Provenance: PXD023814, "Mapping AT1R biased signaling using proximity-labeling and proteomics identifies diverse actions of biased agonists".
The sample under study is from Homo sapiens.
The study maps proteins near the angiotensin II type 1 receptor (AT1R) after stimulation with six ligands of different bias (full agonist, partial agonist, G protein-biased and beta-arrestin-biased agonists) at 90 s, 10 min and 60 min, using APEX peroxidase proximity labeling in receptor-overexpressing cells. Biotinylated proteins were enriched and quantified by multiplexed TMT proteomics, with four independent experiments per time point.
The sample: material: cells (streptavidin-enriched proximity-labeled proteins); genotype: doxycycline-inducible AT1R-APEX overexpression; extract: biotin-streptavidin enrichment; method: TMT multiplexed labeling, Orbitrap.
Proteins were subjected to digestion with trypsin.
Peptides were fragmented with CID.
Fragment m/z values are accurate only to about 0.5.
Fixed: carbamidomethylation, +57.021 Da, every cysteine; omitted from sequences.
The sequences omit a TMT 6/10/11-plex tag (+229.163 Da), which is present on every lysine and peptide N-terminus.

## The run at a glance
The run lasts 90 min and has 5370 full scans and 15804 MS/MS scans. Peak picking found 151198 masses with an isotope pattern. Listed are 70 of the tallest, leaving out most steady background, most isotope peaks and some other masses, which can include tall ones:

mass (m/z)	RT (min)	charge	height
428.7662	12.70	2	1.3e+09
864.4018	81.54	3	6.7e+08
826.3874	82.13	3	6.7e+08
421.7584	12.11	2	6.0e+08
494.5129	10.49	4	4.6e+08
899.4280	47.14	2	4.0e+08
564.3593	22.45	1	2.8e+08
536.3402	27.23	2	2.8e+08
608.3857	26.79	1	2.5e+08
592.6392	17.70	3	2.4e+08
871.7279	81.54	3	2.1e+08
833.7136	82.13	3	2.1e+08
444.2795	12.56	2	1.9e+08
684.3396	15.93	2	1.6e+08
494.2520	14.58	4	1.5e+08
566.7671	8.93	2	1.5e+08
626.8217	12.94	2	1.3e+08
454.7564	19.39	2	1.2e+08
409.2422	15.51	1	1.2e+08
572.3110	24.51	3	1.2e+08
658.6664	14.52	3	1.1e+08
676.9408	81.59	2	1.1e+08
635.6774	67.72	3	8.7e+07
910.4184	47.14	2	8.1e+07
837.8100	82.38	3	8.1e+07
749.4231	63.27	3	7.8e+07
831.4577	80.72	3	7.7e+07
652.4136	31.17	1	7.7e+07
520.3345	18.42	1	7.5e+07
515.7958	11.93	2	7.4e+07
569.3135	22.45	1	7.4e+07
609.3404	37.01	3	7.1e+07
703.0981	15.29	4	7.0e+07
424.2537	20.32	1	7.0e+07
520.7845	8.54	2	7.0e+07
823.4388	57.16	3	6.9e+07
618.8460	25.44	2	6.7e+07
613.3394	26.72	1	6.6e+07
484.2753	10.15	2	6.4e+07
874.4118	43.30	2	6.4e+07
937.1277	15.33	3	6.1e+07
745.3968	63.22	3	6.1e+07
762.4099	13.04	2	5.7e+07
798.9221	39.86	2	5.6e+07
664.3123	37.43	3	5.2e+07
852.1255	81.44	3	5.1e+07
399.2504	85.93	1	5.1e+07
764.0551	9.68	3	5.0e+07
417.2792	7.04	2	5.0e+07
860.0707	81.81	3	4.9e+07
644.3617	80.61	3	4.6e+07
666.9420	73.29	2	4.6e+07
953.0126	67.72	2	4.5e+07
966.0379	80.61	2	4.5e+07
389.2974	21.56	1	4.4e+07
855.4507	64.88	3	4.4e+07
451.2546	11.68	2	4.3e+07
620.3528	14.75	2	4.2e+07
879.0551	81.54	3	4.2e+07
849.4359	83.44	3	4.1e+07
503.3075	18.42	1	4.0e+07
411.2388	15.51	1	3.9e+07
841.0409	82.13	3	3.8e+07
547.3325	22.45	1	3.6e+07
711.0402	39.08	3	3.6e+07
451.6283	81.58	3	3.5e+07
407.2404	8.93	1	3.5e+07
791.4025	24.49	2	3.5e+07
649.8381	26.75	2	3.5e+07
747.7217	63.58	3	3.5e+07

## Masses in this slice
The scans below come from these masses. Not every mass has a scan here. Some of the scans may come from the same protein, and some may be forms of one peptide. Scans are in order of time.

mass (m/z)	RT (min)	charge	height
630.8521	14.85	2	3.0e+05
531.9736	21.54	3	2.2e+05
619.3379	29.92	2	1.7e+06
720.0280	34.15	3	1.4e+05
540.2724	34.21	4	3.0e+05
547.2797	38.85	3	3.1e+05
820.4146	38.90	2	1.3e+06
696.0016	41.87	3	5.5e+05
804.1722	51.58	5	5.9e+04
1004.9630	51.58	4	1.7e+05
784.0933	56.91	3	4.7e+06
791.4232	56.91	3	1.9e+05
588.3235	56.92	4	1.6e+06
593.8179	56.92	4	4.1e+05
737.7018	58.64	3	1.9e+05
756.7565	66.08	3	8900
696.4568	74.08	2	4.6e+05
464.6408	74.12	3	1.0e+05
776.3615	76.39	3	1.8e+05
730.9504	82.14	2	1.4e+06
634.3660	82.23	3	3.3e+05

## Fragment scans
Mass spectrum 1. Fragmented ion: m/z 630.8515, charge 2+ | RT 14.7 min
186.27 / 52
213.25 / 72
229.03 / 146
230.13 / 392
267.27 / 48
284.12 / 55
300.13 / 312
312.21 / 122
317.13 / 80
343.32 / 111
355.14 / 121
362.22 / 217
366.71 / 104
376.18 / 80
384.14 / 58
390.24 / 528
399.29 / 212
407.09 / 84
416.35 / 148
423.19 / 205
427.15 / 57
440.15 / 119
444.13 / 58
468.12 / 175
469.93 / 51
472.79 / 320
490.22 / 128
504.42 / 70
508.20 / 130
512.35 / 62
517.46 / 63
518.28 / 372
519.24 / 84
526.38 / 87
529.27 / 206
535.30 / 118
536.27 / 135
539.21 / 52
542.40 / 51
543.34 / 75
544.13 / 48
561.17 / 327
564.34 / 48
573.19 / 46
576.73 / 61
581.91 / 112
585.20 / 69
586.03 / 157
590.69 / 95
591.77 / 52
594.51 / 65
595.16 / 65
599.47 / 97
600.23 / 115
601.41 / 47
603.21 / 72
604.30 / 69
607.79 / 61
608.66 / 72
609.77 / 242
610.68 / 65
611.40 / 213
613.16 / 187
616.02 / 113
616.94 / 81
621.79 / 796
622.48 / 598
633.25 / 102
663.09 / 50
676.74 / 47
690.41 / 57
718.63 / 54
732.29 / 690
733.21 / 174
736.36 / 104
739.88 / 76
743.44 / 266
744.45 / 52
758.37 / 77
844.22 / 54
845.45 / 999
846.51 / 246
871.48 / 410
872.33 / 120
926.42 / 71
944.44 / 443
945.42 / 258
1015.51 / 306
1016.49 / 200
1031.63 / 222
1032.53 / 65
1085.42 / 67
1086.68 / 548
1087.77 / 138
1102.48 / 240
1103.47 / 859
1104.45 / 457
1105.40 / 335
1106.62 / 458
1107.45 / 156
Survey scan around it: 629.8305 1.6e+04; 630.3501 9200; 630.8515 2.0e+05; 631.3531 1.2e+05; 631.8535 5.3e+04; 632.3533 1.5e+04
Fragment matches: y(3) +AAR 317.13 | y(4) +V 416.35 | y(5) +I 529.27 | y(7) +DV 743.44 | y(8) +Q 871.48 | b(1) +C 390.24 | b(2) +Q 518.28 | b(3) +D 633.25 | b(4) +V 732.29 | b(5) +I 845.45 | b(6) +V 944.44 | b(7) +A 1015.51 | b(8) +A 1086.68 | y(3)-NH3 300.13 | y(5)-NH3 512.35 | y(6)-NH3 611.40 | b(6)-H2O 926.42 | a(1) 362.22 | a(2) 490.22 | prec-H2O 2+ 621.79 | b(2) 13C 519.24 | b(4) 13C 733.21 | y(7) 13C 744.45 | b(5) 13C 846.51 | y(8) 13C 872.33 | b(6) 13C 945.42 | b(7) 13C 1016.49 | b(8) 13C 1087.77
Call: CQDVIVAAR
Reliability: 0.99
Other candidates: -
From: Centromere/kinetochore protein zw10 homolog (ZW10, O43264)

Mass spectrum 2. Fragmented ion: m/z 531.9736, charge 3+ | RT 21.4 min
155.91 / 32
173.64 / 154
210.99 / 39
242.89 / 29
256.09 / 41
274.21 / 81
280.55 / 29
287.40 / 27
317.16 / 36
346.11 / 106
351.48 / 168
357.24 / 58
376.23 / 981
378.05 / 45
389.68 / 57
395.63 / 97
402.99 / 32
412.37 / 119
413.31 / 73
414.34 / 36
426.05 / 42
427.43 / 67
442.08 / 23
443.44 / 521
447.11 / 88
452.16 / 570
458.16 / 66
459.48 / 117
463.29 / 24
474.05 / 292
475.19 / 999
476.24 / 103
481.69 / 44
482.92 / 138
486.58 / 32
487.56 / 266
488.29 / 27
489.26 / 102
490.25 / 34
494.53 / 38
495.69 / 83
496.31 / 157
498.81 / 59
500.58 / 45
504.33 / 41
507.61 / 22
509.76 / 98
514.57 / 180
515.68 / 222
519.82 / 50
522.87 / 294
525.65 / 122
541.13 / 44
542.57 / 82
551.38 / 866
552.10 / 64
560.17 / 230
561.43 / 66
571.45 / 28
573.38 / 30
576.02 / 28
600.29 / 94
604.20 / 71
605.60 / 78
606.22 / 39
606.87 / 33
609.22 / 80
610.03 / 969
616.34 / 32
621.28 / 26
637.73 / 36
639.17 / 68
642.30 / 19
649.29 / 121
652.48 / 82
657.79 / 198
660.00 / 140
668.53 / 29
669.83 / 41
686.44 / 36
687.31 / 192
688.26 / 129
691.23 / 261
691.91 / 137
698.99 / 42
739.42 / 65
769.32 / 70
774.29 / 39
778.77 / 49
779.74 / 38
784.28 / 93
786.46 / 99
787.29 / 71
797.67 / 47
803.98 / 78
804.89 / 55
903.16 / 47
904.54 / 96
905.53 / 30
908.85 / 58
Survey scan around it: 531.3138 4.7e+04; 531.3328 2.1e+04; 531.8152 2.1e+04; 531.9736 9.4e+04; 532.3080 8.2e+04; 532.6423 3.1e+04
Fragment matches: none
Call: no reliable match

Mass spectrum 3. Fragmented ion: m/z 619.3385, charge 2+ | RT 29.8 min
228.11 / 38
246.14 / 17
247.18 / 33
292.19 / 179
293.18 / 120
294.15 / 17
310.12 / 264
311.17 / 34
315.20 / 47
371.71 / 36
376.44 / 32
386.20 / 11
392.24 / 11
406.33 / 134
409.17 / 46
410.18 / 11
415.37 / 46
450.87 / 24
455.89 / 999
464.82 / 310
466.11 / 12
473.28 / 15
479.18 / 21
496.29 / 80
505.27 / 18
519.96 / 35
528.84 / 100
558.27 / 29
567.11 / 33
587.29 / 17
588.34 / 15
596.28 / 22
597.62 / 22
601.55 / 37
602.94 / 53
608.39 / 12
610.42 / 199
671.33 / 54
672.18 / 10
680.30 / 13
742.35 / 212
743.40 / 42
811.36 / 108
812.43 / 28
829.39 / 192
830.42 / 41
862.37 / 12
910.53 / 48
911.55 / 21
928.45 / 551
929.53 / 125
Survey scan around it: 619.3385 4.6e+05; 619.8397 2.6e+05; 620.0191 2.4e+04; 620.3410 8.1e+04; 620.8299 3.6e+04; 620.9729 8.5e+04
Fragment matches: y(2) +QY 310.12 | y(3) +V 409.17 | y(4) +S 496.29 | b(3) +AEQ 558.27 | b(4) +L 671.33 | b(5) +A 742.35 | b(6) +S 829.39 | b(7) +V 928.45 | y(2)-H2O 292.19 | y(4)-NH3 479.18 | b(6)-H2O 811.36 | b(7)-H2O 910.53 | prec-H2O 2+ 610.42 | y(3) 13C 410.18 | b(4) 13C 672.18 | b(5) 13C 743.40 | b(6) 13C 830.42 | b(7) 13C 929.53
Call: AEQLASVQY
Reliability: 0.99
Other candidates: -
From: Tight junction protein 1 (TJP1, Q07157)

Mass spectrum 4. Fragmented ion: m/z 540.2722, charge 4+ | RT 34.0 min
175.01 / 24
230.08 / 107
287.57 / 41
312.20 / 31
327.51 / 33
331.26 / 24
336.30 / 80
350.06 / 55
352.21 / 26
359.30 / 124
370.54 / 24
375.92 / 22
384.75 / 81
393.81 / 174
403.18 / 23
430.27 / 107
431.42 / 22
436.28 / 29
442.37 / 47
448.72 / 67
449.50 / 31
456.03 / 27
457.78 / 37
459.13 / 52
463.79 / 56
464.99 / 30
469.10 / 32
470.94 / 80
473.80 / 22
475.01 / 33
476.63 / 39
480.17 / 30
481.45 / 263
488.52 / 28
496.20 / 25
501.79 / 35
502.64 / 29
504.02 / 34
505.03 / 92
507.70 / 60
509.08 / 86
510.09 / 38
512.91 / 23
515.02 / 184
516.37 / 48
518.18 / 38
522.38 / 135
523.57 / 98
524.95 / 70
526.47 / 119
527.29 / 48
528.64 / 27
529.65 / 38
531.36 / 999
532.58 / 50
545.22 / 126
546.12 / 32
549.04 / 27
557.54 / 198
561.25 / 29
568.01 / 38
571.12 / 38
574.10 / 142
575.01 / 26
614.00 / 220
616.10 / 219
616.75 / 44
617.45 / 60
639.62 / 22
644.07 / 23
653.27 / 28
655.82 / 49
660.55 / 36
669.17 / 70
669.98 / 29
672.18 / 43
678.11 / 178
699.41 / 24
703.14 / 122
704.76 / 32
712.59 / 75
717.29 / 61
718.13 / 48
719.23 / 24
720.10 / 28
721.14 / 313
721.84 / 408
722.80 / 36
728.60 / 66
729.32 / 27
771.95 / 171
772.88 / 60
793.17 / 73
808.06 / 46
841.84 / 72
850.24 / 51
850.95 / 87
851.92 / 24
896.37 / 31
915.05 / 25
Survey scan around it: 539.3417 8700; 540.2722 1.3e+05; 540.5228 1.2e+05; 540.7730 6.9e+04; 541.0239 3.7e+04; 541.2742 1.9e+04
Fragment matches: y(1) +R 175.01 | y(3) +FH 459.13 | y(3) 2+ 230.08 | y(4) +D 574.10 | y(5) +E 703.14 | y(8) 2+ +HCI 557.54 | y(9) 2+ +I 614.00 | y(10) 2+ +Q 678.11 | y(11) 2+ +S 721.14 | y(11) 3+ 481.45 | y(12) 2+ +T 771.95 | y(12) 3+ 515.02 | b(2) +TV 430.27 | b(3) +D 545.22 | b(4) +A 616.10 | b(5) +T 717.29 | b(5) 2+ 359.30 | b(2) 13C 431.42 | b(3) 13C 546.12 | y(4) 13C 575.01
Call: TVDATSQIHCIEDFHR
Reliability: 0.99
Other candidates: -
From: Thyroid receptor-interacting protein 6 (TRIP6, Q15654)

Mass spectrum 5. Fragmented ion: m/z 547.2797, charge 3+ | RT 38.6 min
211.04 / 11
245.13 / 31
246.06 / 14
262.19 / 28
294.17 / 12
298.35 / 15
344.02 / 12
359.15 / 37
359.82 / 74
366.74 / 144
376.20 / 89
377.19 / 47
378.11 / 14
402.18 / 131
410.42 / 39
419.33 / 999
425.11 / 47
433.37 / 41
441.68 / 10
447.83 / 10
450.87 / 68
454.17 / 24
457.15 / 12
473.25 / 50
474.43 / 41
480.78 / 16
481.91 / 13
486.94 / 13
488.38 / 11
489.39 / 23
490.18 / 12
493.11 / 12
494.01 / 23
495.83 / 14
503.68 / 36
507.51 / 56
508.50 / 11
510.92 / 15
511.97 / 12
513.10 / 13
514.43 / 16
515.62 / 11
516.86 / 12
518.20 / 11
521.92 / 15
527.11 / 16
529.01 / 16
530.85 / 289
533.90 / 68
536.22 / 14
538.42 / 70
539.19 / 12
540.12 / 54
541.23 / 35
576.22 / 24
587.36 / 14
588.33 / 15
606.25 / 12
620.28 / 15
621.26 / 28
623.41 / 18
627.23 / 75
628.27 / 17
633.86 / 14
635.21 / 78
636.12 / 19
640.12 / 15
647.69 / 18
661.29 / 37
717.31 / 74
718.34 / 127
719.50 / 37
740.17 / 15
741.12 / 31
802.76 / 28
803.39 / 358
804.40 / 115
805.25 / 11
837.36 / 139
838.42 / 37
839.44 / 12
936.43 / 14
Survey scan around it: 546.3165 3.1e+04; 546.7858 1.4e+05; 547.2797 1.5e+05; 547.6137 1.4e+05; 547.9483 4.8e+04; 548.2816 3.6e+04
Fragment matches: y(2) +SR 262.19 | y(4) +YD 540.12 | y(5) +S 627.23 | y(7) +PL 837.36 | y(7) 2+ 419.33 | b(3) +FEE 635.21 | b(4) 2+ +P 366.74 | b(5) +A 803.39 | b(5) 2+ 402.18 | b(6) 2+ +P 450.87 | y(2)-NH3 245.13 | y(3)-H2O 359.15 | y(5) 13C 628.27 | b(3) 13C 636.12 | b(5) 13C 804.40 | y(7) 13C 838.42
Call: FEEPAPLSYDSR
Reliability: 0.99
Other candidates: -
From: Tight junction protein 1 (TJP1, Q07157)

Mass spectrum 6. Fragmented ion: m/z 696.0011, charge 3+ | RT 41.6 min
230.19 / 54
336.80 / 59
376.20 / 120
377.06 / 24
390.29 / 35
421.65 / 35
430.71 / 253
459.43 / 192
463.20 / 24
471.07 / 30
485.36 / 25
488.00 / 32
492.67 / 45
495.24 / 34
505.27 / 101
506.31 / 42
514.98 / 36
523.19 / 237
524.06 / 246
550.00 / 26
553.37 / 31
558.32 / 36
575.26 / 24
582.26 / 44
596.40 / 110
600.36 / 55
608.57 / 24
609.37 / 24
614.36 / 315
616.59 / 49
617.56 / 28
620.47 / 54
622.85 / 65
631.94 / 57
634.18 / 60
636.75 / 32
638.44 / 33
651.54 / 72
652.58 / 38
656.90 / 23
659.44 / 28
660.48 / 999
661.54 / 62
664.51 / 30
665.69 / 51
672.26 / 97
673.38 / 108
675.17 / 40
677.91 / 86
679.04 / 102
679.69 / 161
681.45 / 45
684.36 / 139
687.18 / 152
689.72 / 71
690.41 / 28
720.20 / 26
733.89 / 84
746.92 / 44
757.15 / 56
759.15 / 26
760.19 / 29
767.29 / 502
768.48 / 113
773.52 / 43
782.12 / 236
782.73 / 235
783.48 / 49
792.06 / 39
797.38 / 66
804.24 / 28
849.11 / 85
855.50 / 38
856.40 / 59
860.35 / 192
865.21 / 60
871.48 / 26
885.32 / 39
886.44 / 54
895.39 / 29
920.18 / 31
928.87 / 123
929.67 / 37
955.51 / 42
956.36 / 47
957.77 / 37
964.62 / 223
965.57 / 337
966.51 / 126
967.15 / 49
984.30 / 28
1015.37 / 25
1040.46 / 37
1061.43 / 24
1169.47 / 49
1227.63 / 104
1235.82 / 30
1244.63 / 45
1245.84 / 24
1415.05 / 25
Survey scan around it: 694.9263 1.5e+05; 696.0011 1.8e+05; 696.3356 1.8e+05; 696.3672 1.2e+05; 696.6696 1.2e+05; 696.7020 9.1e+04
Fragment matches: none
Call: no reliable match

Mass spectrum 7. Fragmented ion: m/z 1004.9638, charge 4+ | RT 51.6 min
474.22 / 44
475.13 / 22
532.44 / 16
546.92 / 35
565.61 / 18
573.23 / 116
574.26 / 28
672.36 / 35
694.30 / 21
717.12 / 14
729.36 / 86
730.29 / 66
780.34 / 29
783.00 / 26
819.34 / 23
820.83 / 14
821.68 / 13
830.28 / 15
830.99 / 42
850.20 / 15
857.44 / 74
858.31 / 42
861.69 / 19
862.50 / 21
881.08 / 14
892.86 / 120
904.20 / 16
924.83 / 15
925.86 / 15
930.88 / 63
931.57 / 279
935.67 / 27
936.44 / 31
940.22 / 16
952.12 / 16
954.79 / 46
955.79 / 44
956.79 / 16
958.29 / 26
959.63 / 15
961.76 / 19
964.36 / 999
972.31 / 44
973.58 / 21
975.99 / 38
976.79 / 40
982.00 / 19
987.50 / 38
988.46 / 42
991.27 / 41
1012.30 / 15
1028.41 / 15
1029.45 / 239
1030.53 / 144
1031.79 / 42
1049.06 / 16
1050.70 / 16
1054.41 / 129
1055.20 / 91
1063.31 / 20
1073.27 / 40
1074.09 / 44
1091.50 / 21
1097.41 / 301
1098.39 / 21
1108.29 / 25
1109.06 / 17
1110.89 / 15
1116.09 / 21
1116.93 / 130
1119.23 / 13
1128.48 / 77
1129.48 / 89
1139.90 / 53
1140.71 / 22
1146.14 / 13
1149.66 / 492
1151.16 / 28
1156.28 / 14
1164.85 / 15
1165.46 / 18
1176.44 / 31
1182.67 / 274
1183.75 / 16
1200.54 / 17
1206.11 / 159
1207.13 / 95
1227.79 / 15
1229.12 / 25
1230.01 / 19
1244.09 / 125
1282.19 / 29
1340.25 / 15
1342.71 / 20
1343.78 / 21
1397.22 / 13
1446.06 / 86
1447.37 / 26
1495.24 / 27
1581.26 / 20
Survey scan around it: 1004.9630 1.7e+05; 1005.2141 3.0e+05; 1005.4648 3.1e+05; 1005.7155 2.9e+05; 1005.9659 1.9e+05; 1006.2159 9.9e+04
Fragment matches: y(4) 474.22 | y(5) +V 573.23 | y(6) +V 672.36 | y(7) +G 729.36 | y(9) +GA 857.44 | y(11) +GD 1029.45 | y(12) +V 1128.48 | y(14) +DV 1342.71 | b(4) 694.30 | b(12) 2+ 780.34 | b(27) 3+ 1054.41 | y(19)-H2O 2+ 892.86 | y(5) 13C 574.26 | y(9) 13C 858.31 | y(11) 13C 1030.53 | y(14) 13C 1343.78
Call: LVHDM(ox)NHPPSGEYFGQCGGCGEDVVGDGAGVVALDR
Reliability: 0.98
Other candidates: -
From: Thyroid receptor-interacting protein 6 (TRIP6, Q15654)

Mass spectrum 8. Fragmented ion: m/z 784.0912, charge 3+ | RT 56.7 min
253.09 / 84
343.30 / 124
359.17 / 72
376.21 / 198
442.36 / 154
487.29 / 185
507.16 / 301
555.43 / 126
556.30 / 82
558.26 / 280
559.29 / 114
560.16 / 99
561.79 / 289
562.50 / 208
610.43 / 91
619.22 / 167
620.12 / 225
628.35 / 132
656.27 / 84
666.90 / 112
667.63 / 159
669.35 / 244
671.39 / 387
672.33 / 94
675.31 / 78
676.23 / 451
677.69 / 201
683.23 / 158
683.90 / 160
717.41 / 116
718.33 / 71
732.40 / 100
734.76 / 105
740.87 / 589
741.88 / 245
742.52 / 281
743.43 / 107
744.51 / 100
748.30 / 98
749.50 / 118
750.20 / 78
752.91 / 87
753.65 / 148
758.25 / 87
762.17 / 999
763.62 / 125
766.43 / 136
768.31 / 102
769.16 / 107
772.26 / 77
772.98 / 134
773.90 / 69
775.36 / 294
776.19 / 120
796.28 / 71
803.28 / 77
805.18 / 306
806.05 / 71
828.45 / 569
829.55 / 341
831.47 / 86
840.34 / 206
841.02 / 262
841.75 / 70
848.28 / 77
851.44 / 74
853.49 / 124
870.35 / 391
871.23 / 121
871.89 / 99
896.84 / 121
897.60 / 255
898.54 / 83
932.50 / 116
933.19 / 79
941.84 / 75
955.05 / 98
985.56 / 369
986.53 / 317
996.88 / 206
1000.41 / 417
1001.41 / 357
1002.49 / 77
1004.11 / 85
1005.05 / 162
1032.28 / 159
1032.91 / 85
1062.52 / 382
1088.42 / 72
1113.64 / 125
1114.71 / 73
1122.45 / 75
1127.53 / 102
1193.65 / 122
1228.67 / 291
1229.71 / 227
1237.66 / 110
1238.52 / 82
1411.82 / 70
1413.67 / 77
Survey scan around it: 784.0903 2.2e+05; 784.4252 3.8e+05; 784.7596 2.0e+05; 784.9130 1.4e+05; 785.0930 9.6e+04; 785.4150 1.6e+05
Fragment matches: y(3) +AIR 359.17 | y(4) +Q 487.29 | y(5) +A 558.26 | y(6) +L 671.39 | y(7) +A 742.52 | y(8) +Q 870.35 | y(9) +D 985.56 | y(10) +H 1122.45 | y(10) 2+ 561.79 | y(11) +D 1237.66 | y(11) 2+ 619.22 | y(12) 2+ +I 676.23 | y(14) 2+ +GD 762.17 | y(18) 2+ 955.05 | b(1) +I 343.30 | b(2) +V 442.36 | b(3) +I 555.43 | b(6) +TGD 828.45 | b(8) +GD 1000.41 | b(9) +I 1113.64 | b(10) +D 1228.67 | b(12) 2+ +HD 740.87 | b(13) 2+ +Q 805.18 | b(14) 2+ +A 840.34 | b(15) 2+ +L 896.84 | b(16) 2+ +A 932.50 | b(18) 2+ +QA 1032.28 | b(19) 2+ +I 1088.42 | y(8)-NH3 853.49 | b(14)-H2O 2+ 831.47 | y(5) 13C 559.29 | y(6) 13C 672.33 | y(7) 13C 743.43 | b(6) 13C 829.55 | y(8) 13C 871.23 | b(9) 13C 1114.71 | b(10) 13C 1229.71 | y(11) 13C 1238.52
Call: IVITGDGDIDHDQALAQAIR
Reliability: 0.99
Other candidates: -
From: Band 4.1-like protein 2 (EPB41L2, O43491)

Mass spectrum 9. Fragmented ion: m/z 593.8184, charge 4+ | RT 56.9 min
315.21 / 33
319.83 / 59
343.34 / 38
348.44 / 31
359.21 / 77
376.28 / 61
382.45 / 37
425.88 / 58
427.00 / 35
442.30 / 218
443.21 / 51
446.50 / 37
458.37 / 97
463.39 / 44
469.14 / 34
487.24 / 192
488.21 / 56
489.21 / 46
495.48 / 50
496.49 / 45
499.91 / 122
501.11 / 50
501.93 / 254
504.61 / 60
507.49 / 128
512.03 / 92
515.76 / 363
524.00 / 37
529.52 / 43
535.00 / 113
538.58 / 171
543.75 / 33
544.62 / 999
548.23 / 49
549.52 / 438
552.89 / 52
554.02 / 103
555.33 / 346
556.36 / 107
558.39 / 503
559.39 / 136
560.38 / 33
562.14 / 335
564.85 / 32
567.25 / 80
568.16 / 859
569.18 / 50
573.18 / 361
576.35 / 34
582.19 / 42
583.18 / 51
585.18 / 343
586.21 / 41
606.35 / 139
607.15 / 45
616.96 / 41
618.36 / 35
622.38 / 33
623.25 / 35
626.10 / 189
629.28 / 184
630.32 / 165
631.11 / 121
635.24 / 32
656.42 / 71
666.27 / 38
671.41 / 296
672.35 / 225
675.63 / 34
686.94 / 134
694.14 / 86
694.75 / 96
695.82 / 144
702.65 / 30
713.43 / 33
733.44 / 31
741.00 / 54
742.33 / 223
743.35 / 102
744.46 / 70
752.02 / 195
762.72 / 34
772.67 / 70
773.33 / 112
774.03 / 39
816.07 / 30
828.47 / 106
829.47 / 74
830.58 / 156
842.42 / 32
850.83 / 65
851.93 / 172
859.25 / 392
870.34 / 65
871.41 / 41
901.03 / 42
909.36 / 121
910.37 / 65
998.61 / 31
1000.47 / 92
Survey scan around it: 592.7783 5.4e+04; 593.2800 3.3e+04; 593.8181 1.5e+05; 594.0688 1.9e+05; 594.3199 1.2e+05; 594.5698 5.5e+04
Relative to scan 8, this peptide measures about 21.99 Da heavier. Shared peaks include scan 8's b(6), b(8), y(3), y(4), y(5), y(6), y(7) and y(10) 2+. Moved by the same mass, divided by the ion's charge: scan 8's b(12) 2+ to 752.02, y(12) 2+ to 686.94, y(14) 2+ to 773.33.
Fragment matches: y(3) +AIR 359.21 | y(4) +Q 487.24 | y(5) +A 558.39 | y(6) +L 671.41 | y(7) +A 742.33 | y(10) 2+ +HDQ 562.14 | y(12) 2+ +ID(na) 686.94 | y(12) 3+ 458.37 | y(14) 2+ +GD 773.33 | y(14) 3+ 515.76 | y(15) 2+ +D 830.58 | y(16) 2+ +G 859.25 | y(16) 3+ 573.18 | y(17) 2+ +T 909.36 | b(2) +IV 442.30 | b(3) +I 555.33 | b(4) +T 656.42 | b(5) +G 713.43 | b(6) +D 828.47 | b(8) +GD 1000.47 | b(10) 2+ +ID(na) 626.10 | b(12) 2+ +HD 752.02 | a(1) 315.21 | b(2) 13C 443.21 | y(4) 13C 488.21 | b(3) 13C 556.36 | y(5) 13C 559.39 | y(7) 13C 743.35
Call: IVITGDGDIDHDQALAQAIR with a sodium ion in place of a proton (+21.982 Da) (unlocalised)
Reliability: 0.90
Other candidates: -
From: Band 4.1-like protein 2 (EPB41L2, O43491)

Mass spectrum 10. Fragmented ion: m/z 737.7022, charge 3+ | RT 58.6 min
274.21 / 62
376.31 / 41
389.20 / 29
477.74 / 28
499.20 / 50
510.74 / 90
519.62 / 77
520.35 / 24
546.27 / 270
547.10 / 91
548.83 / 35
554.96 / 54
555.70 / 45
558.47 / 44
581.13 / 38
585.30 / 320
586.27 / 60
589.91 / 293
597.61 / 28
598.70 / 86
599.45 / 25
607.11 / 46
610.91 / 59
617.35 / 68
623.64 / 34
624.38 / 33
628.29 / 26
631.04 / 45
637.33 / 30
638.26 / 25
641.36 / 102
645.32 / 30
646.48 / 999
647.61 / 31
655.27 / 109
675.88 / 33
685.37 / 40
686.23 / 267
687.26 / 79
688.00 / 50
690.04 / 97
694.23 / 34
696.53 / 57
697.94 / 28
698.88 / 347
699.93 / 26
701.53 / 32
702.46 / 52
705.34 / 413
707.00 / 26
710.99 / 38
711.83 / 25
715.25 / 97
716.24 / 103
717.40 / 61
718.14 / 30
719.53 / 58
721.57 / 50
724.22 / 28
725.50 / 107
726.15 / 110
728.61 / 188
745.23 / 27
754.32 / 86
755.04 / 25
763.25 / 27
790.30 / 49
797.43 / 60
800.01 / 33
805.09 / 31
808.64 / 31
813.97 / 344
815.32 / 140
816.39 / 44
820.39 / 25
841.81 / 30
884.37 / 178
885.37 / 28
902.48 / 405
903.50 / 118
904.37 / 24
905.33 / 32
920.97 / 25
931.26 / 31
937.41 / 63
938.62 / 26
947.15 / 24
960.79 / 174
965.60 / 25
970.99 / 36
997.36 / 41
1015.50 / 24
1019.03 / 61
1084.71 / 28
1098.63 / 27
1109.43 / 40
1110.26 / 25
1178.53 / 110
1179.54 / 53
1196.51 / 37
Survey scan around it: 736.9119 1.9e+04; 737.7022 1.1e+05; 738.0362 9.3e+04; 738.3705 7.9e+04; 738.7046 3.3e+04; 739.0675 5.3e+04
Fragment matches: y(3) +DVR 389.20 | y(5) +PV 585.30 | y(6) +T 686.23 | y(7) +E 815.32 | y(8) +S 902.48 | y(9) +I 1015.50 | b(5) 790.30 | b(6) +F 937.41 | b(8) +TA 1109.43 | b(9) +S 1196.51 | b(9) 2+ 598.70 | b(10) 2+ +I 655.27 | b(11) 2+ +S 698.88 | b(13) 2+ +ET 813.97 | y(8)-H2O 884.37 | b(9)-H2O 1178.53 | b(9)-H2O 2+ 589.91 | b(10)-H2O 2+ 646.48 | b(11)-H2O 2+ 690.04 | b(12)-H2O 2+ 754.32 | y(5) 13C 586.27 | y(6) 13C 687.26 | y(7) 13C 816.39 | y(8) 13C 903.50 | b(8) 13C 1110.26 | b(9)-H2O 13C 1179.54
Call: ADMDQFTASISETPVDVR
Reliability: 0.99
Other candidates: -
From: Amyloid beta precursor like protein 2 (APLP2, Q06481)

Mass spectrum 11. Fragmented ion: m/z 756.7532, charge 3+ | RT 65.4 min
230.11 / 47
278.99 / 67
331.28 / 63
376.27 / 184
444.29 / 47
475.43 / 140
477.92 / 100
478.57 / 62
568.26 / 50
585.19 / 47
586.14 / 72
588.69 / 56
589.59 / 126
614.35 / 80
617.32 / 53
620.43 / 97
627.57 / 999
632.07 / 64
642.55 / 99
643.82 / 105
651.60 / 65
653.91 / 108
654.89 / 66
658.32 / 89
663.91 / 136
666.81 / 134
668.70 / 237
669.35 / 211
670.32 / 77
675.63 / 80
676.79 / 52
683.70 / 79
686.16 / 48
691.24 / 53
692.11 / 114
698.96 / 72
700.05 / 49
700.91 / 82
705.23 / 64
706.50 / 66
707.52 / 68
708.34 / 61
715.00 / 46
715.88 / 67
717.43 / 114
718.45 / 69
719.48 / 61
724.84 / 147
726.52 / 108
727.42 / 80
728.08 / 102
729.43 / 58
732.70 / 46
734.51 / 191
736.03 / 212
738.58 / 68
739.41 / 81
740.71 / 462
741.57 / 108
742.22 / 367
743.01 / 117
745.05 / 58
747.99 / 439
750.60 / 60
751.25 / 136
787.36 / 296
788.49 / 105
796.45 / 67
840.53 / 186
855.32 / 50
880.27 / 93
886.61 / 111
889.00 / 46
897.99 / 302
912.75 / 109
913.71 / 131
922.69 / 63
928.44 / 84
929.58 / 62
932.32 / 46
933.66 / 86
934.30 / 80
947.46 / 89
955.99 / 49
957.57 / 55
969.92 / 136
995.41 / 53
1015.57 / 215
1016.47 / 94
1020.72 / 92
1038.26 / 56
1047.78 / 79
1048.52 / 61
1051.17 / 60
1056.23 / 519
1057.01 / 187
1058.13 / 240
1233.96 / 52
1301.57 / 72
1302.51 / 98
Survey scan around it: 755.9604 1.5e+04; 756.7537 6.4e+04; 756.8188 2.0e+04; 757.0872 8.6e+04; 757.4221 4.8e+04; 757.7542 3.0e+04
Fragment matches: none
Call: no confident match

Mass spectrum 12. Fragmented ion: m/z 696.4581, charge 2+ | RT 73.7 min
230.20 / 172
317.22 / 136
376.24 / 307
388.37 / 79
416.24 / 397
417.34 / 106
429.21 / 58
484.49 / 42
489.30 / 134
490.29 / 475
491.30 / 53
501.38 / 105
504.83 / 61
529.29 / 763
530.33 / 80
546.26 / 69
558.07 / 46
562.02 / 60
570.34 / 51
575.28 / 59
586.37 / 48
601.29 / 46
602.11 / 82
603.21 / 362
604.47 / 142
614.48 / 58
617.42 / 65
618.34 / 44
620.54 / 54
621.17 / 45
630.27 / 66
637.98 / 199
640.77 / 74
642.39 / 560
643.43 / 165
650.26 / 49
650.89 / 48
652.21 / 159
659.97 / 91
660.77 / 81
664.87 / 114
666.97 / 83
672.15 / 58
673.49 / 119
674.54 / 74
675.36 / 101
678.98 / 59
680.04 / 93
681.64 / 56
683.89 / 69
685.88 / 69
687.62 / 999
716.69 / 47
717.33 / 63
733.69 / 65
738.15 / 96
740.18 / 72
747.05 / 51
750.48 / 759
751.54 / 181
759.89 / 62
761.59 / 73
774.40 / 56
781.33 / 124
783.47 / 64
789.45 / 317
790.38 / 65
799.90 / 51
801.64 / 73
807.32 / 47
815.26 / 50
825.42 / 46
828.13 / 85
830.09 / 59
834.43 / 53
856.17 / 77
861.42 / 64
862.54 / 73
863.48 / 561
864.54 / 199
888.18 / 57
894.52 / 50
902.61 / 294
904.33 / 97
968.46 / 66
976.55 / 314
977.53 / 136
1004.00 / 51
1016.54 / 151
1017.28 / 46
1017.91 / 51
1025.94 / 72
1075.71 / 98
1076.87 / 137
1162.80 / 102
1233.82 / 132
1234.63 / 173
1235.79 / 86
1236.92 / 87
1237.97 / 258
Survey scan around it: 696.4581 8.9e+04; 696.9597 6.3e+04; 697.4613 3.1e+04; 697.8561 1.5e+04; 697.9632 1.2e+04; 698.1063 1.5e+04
Fragment matches: y(1) +K 376.24 | y(2) +N 490.29 | y(3) +L 603.21 | y(4) +F 750.48 | y(5) +L 863.48 | y(6) +I 976.55 | y(6) 2+ 489.30 | y(7) +V 1075.71 | b(1) +S 317.22 | b(2) +V 416.24 | b(3) +I 529.29 | b(4) +L 642.39 | b(5) +F 789.45 | b(6) +L 902.61 | b(7) +N 1016.54 | y(3)-NH3 586.37 | a(3) 501.38 | prec-H2O 2+ 687.62 | b(2) 13C 417.34 | y(2) 13C 491.30 | b(3) 13C 530.33 | b(4) 13C 643.43 | y(4) 13C 751.54 | b(5) 13C 790.38 | y(5) 13C 864.54 | y(6) 13C 977.53
Call: SVILFLNK
Reliability: 0.99
Other candidates: -
From: Guanine nucleotide-binding protein G(s) subunit alpha isoforms short (GNAS, P63092) (or a close relative)

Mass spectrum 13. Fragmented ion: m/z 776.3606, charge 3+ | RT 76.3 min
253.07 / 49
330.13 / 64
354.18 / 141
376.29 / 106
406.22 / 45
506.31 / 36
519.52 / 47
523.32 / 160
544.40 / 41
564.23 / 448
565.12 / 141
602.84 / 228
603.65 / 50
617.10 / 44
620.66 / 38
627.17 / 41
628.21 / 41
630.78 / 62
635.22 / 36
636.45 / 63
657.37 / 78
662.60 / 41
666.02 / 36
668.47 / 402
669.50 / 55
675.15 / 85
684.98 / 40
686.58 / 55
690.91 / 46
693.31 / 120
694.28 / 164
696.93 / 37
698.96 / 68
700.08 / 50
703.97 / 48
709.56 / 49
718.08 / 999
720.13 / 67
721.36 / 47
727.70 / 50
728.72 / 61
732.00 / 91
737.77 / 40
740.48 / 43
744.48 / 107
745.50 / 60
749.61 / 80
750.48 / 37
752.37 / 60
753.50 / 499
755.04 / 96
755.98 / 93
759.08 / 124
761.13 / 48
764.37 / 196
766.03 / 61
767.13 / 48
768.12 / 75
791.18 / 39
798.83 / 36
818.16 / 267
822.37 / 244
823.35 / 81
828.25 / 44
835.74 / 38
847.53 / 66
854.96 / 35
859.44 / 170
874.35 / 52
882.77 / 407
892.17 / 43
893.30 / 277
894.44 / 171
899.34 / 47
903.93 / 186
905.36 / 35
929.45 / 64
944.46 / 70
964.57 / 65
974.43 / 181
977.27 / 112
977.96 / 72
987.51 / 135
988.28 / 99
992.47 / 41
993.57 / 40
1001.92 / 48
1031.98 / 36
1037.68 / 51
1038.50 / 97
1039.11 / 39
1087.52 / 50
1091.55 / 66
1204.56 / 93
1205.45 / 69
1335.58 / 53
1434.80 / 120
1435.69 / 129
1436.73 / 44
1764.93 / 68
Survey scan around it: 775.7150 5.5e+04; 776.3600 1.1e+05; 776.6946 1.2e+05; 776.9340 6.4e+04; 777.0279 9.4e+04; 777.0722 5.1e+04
Fragment matches: y(2) +PH 253.07 | y(3) +T 354.18 | y(5) +PI 564.23 | y(6) +E 693.31 | y(7) +E 822.37 | y(8) +A 893.30 | y(9) +V 992.47 | b(2) +YI 506.31 | b(5) +EYM 929.45 | b(7) +CD 1204.56 | b(7) 2+ 602.84 | b(8) +M 1335.58 | b(8) 2+ 668.47 | b(9) 2+ +V 718.08 | b(10) 2+ +A 753.50 | b(11) 2+ +E 818.16 | b(12) 2+ +E 882.77 | b(14) 2+ +PI 987.51 | y(9)-H2O 974.43 | b(10)-H2O 2+ 744.48 | y(5) 13C 565.12 | y(7) 13C 823.35 | y(8) 13C 894.44 | b(7) 13C 1205.45
Call: YIEYMCDMVAEEPITPH
Reliability: 0.99
Other candidates: -
From: Cyclin-G-associated kinase (GAK, O14976)

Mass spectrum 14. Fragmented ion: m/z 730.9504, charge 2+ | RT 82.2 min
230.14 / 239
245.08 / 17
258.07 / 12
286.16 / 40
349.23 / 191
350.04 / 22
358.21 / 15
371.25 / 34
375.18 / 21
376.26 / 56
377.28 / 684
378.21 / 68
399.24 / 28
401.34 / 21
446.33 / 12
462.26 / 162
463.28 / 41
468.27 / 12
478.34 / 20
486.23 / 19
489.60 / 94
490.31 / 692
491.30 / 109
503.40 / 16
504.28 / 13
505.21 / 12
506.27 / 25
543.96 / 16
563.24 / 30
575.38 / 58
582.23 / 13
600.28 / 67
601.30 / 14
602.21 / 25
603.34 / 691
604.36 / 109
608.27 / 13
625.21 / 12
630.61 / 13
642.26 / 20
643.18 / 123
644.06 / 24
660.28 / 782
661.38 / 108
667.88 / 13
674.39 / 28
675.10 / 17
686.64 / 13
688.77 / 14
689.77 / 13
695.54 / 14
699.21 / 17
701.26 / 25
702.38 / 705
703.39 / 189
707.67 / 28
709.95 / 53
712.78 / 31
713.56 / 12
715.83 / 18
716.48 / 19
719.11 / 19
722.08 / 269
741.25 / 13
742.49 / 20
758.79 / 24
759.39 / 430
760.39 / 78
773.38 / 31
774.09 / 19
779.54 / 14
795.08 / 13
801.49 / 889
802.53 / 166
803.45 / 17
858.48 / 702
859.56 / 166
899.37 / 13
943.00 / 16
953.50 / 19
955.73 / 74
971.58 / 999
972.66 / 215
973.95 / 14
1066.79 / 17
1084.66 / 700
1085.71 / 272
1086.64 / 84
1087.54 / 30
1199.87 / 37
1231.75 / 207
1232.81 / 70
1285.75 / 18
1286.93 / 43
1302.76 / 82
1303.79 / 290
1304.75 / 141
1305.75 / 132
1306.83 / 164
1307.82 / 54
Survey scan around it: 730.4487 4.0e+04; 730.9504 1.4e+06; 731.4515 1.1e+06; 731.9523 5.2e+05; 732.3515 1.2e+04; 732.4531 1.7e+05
Fragment matches: y(3) +ISR 375.18 | y(4) +M 506.27 | y(5) +G 563.24 | y(6) +P 660.28 | y(7) +V 759.39 | y(8) +V 858.48 | y(9) +I 971.58 | y(10) +I 1084.66 | b(1) +F 377.28 | b(2) +I 490.31 | b(3) +I 603.34 | b(4) +V 702.38 | b(5) +V 801.49 | b(7) +PG 955.73 | b(8) +M 1086.64 | b(9) +I 1199.87 | y(7)-NH3 742.49 | y(7)-H2O 2+ 371.25 | a(1) 349.23 | a(2) 462.26 | a(3) 575.38 | a(4) 674.39 | prec-H2O 2+ 722.08 | b(1) 13C 378.21 | b(2) 13C 491.30 | b(3) 13C 604.36 | y(6) 13C 661.38 | b(4) 13C 703.39 | y(7) 13C 760.39 | b(5) 13C 802.53 | y(8) 13C 859.56 | y(9) 13C 972.66 | y(10) 13C 1085.71 | b(8) 13C 1087.54
Call: FIIVVPGMISR
Reliability: 0.99
Other candidates: -
From: Sodium/myo-inositol cotransporter (SLC5A3, P53794)

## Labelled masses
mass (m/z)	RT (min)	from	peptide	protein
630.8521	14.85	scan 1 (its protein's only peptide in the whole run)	CQDVIVAAR	ZW10 (rests on one peptide)
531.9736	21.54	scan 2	unlabelled	-
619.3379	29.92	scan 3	AEQLASVQY	TJP1
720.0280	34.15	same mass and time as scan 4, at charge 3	TVDATSQIHCIEDFHR	TRIP6
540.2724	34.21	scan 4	TVDATSQIHCIEDFHR	TRIP6
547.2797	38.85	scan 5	FEEPAPLSYDSR	TJP1
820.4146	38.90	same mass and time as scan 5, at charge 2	FEEPAPLSYDSR	TJP1
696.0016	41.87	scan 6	unlabelled	-
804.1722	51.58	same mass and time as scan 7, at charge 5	LVHDM(ox)NHPPSGEYFGQCGGCGEDVVGDGAGVVALDR	TRIP6
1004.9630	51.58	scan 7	LVHDM(ox)NHPPSGEYFGQCGGCGEDVVGDGAGVVALDR	TRIP6
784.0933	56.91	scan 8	IVITGDGDIDHDQALAQAIR	EPB41L2
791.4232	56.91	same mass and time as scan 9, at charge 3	IVITGDGDIDHDQALAQAIR + a sodium ion in place of a proton (+21.982 Da) (site open)	EPB41L2
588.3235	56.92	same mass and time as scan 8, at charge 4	IVITGDGDIDHDQALAQAIR	EPB41L2
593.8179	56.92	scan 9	IVITGDGDIDHDQALAQAIR + a sodium ion in place of a proton (+21.982 Da) (site open)	EPB41L2
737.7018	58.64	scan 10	ADMDQFTASISETPVDVR	APLP2
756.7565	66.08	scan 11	unlabelled	-
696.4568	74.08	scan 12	SVILFLNK	GNAS (or a close relative)
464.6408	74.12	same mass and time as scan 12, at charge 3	SVILFLNK	GNAS (or a close relative)
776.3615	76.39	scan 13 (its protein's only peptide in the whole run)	YIEYMCDMVAEEPITPH	GAK (rests on one peptide)
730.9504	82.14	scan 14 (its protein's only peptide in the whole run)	FIIVVPGMISR	SLC5A3 (rests on one peptide)
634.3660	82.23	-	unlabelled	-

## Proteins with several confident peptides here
- Scans 3 and 5: 2 peptides of Tight junction protein 1 (TJP1, Q07157). These scans cover residues 580-588 and 1132-1143 of its 1748 residues.
- Scans 4 and 7: 2 peptides of Thyroid receptor-interacting protein 6 (TRIP6, Q15654). These scans cover residues 263-298 and 378-393 of its 476 residues.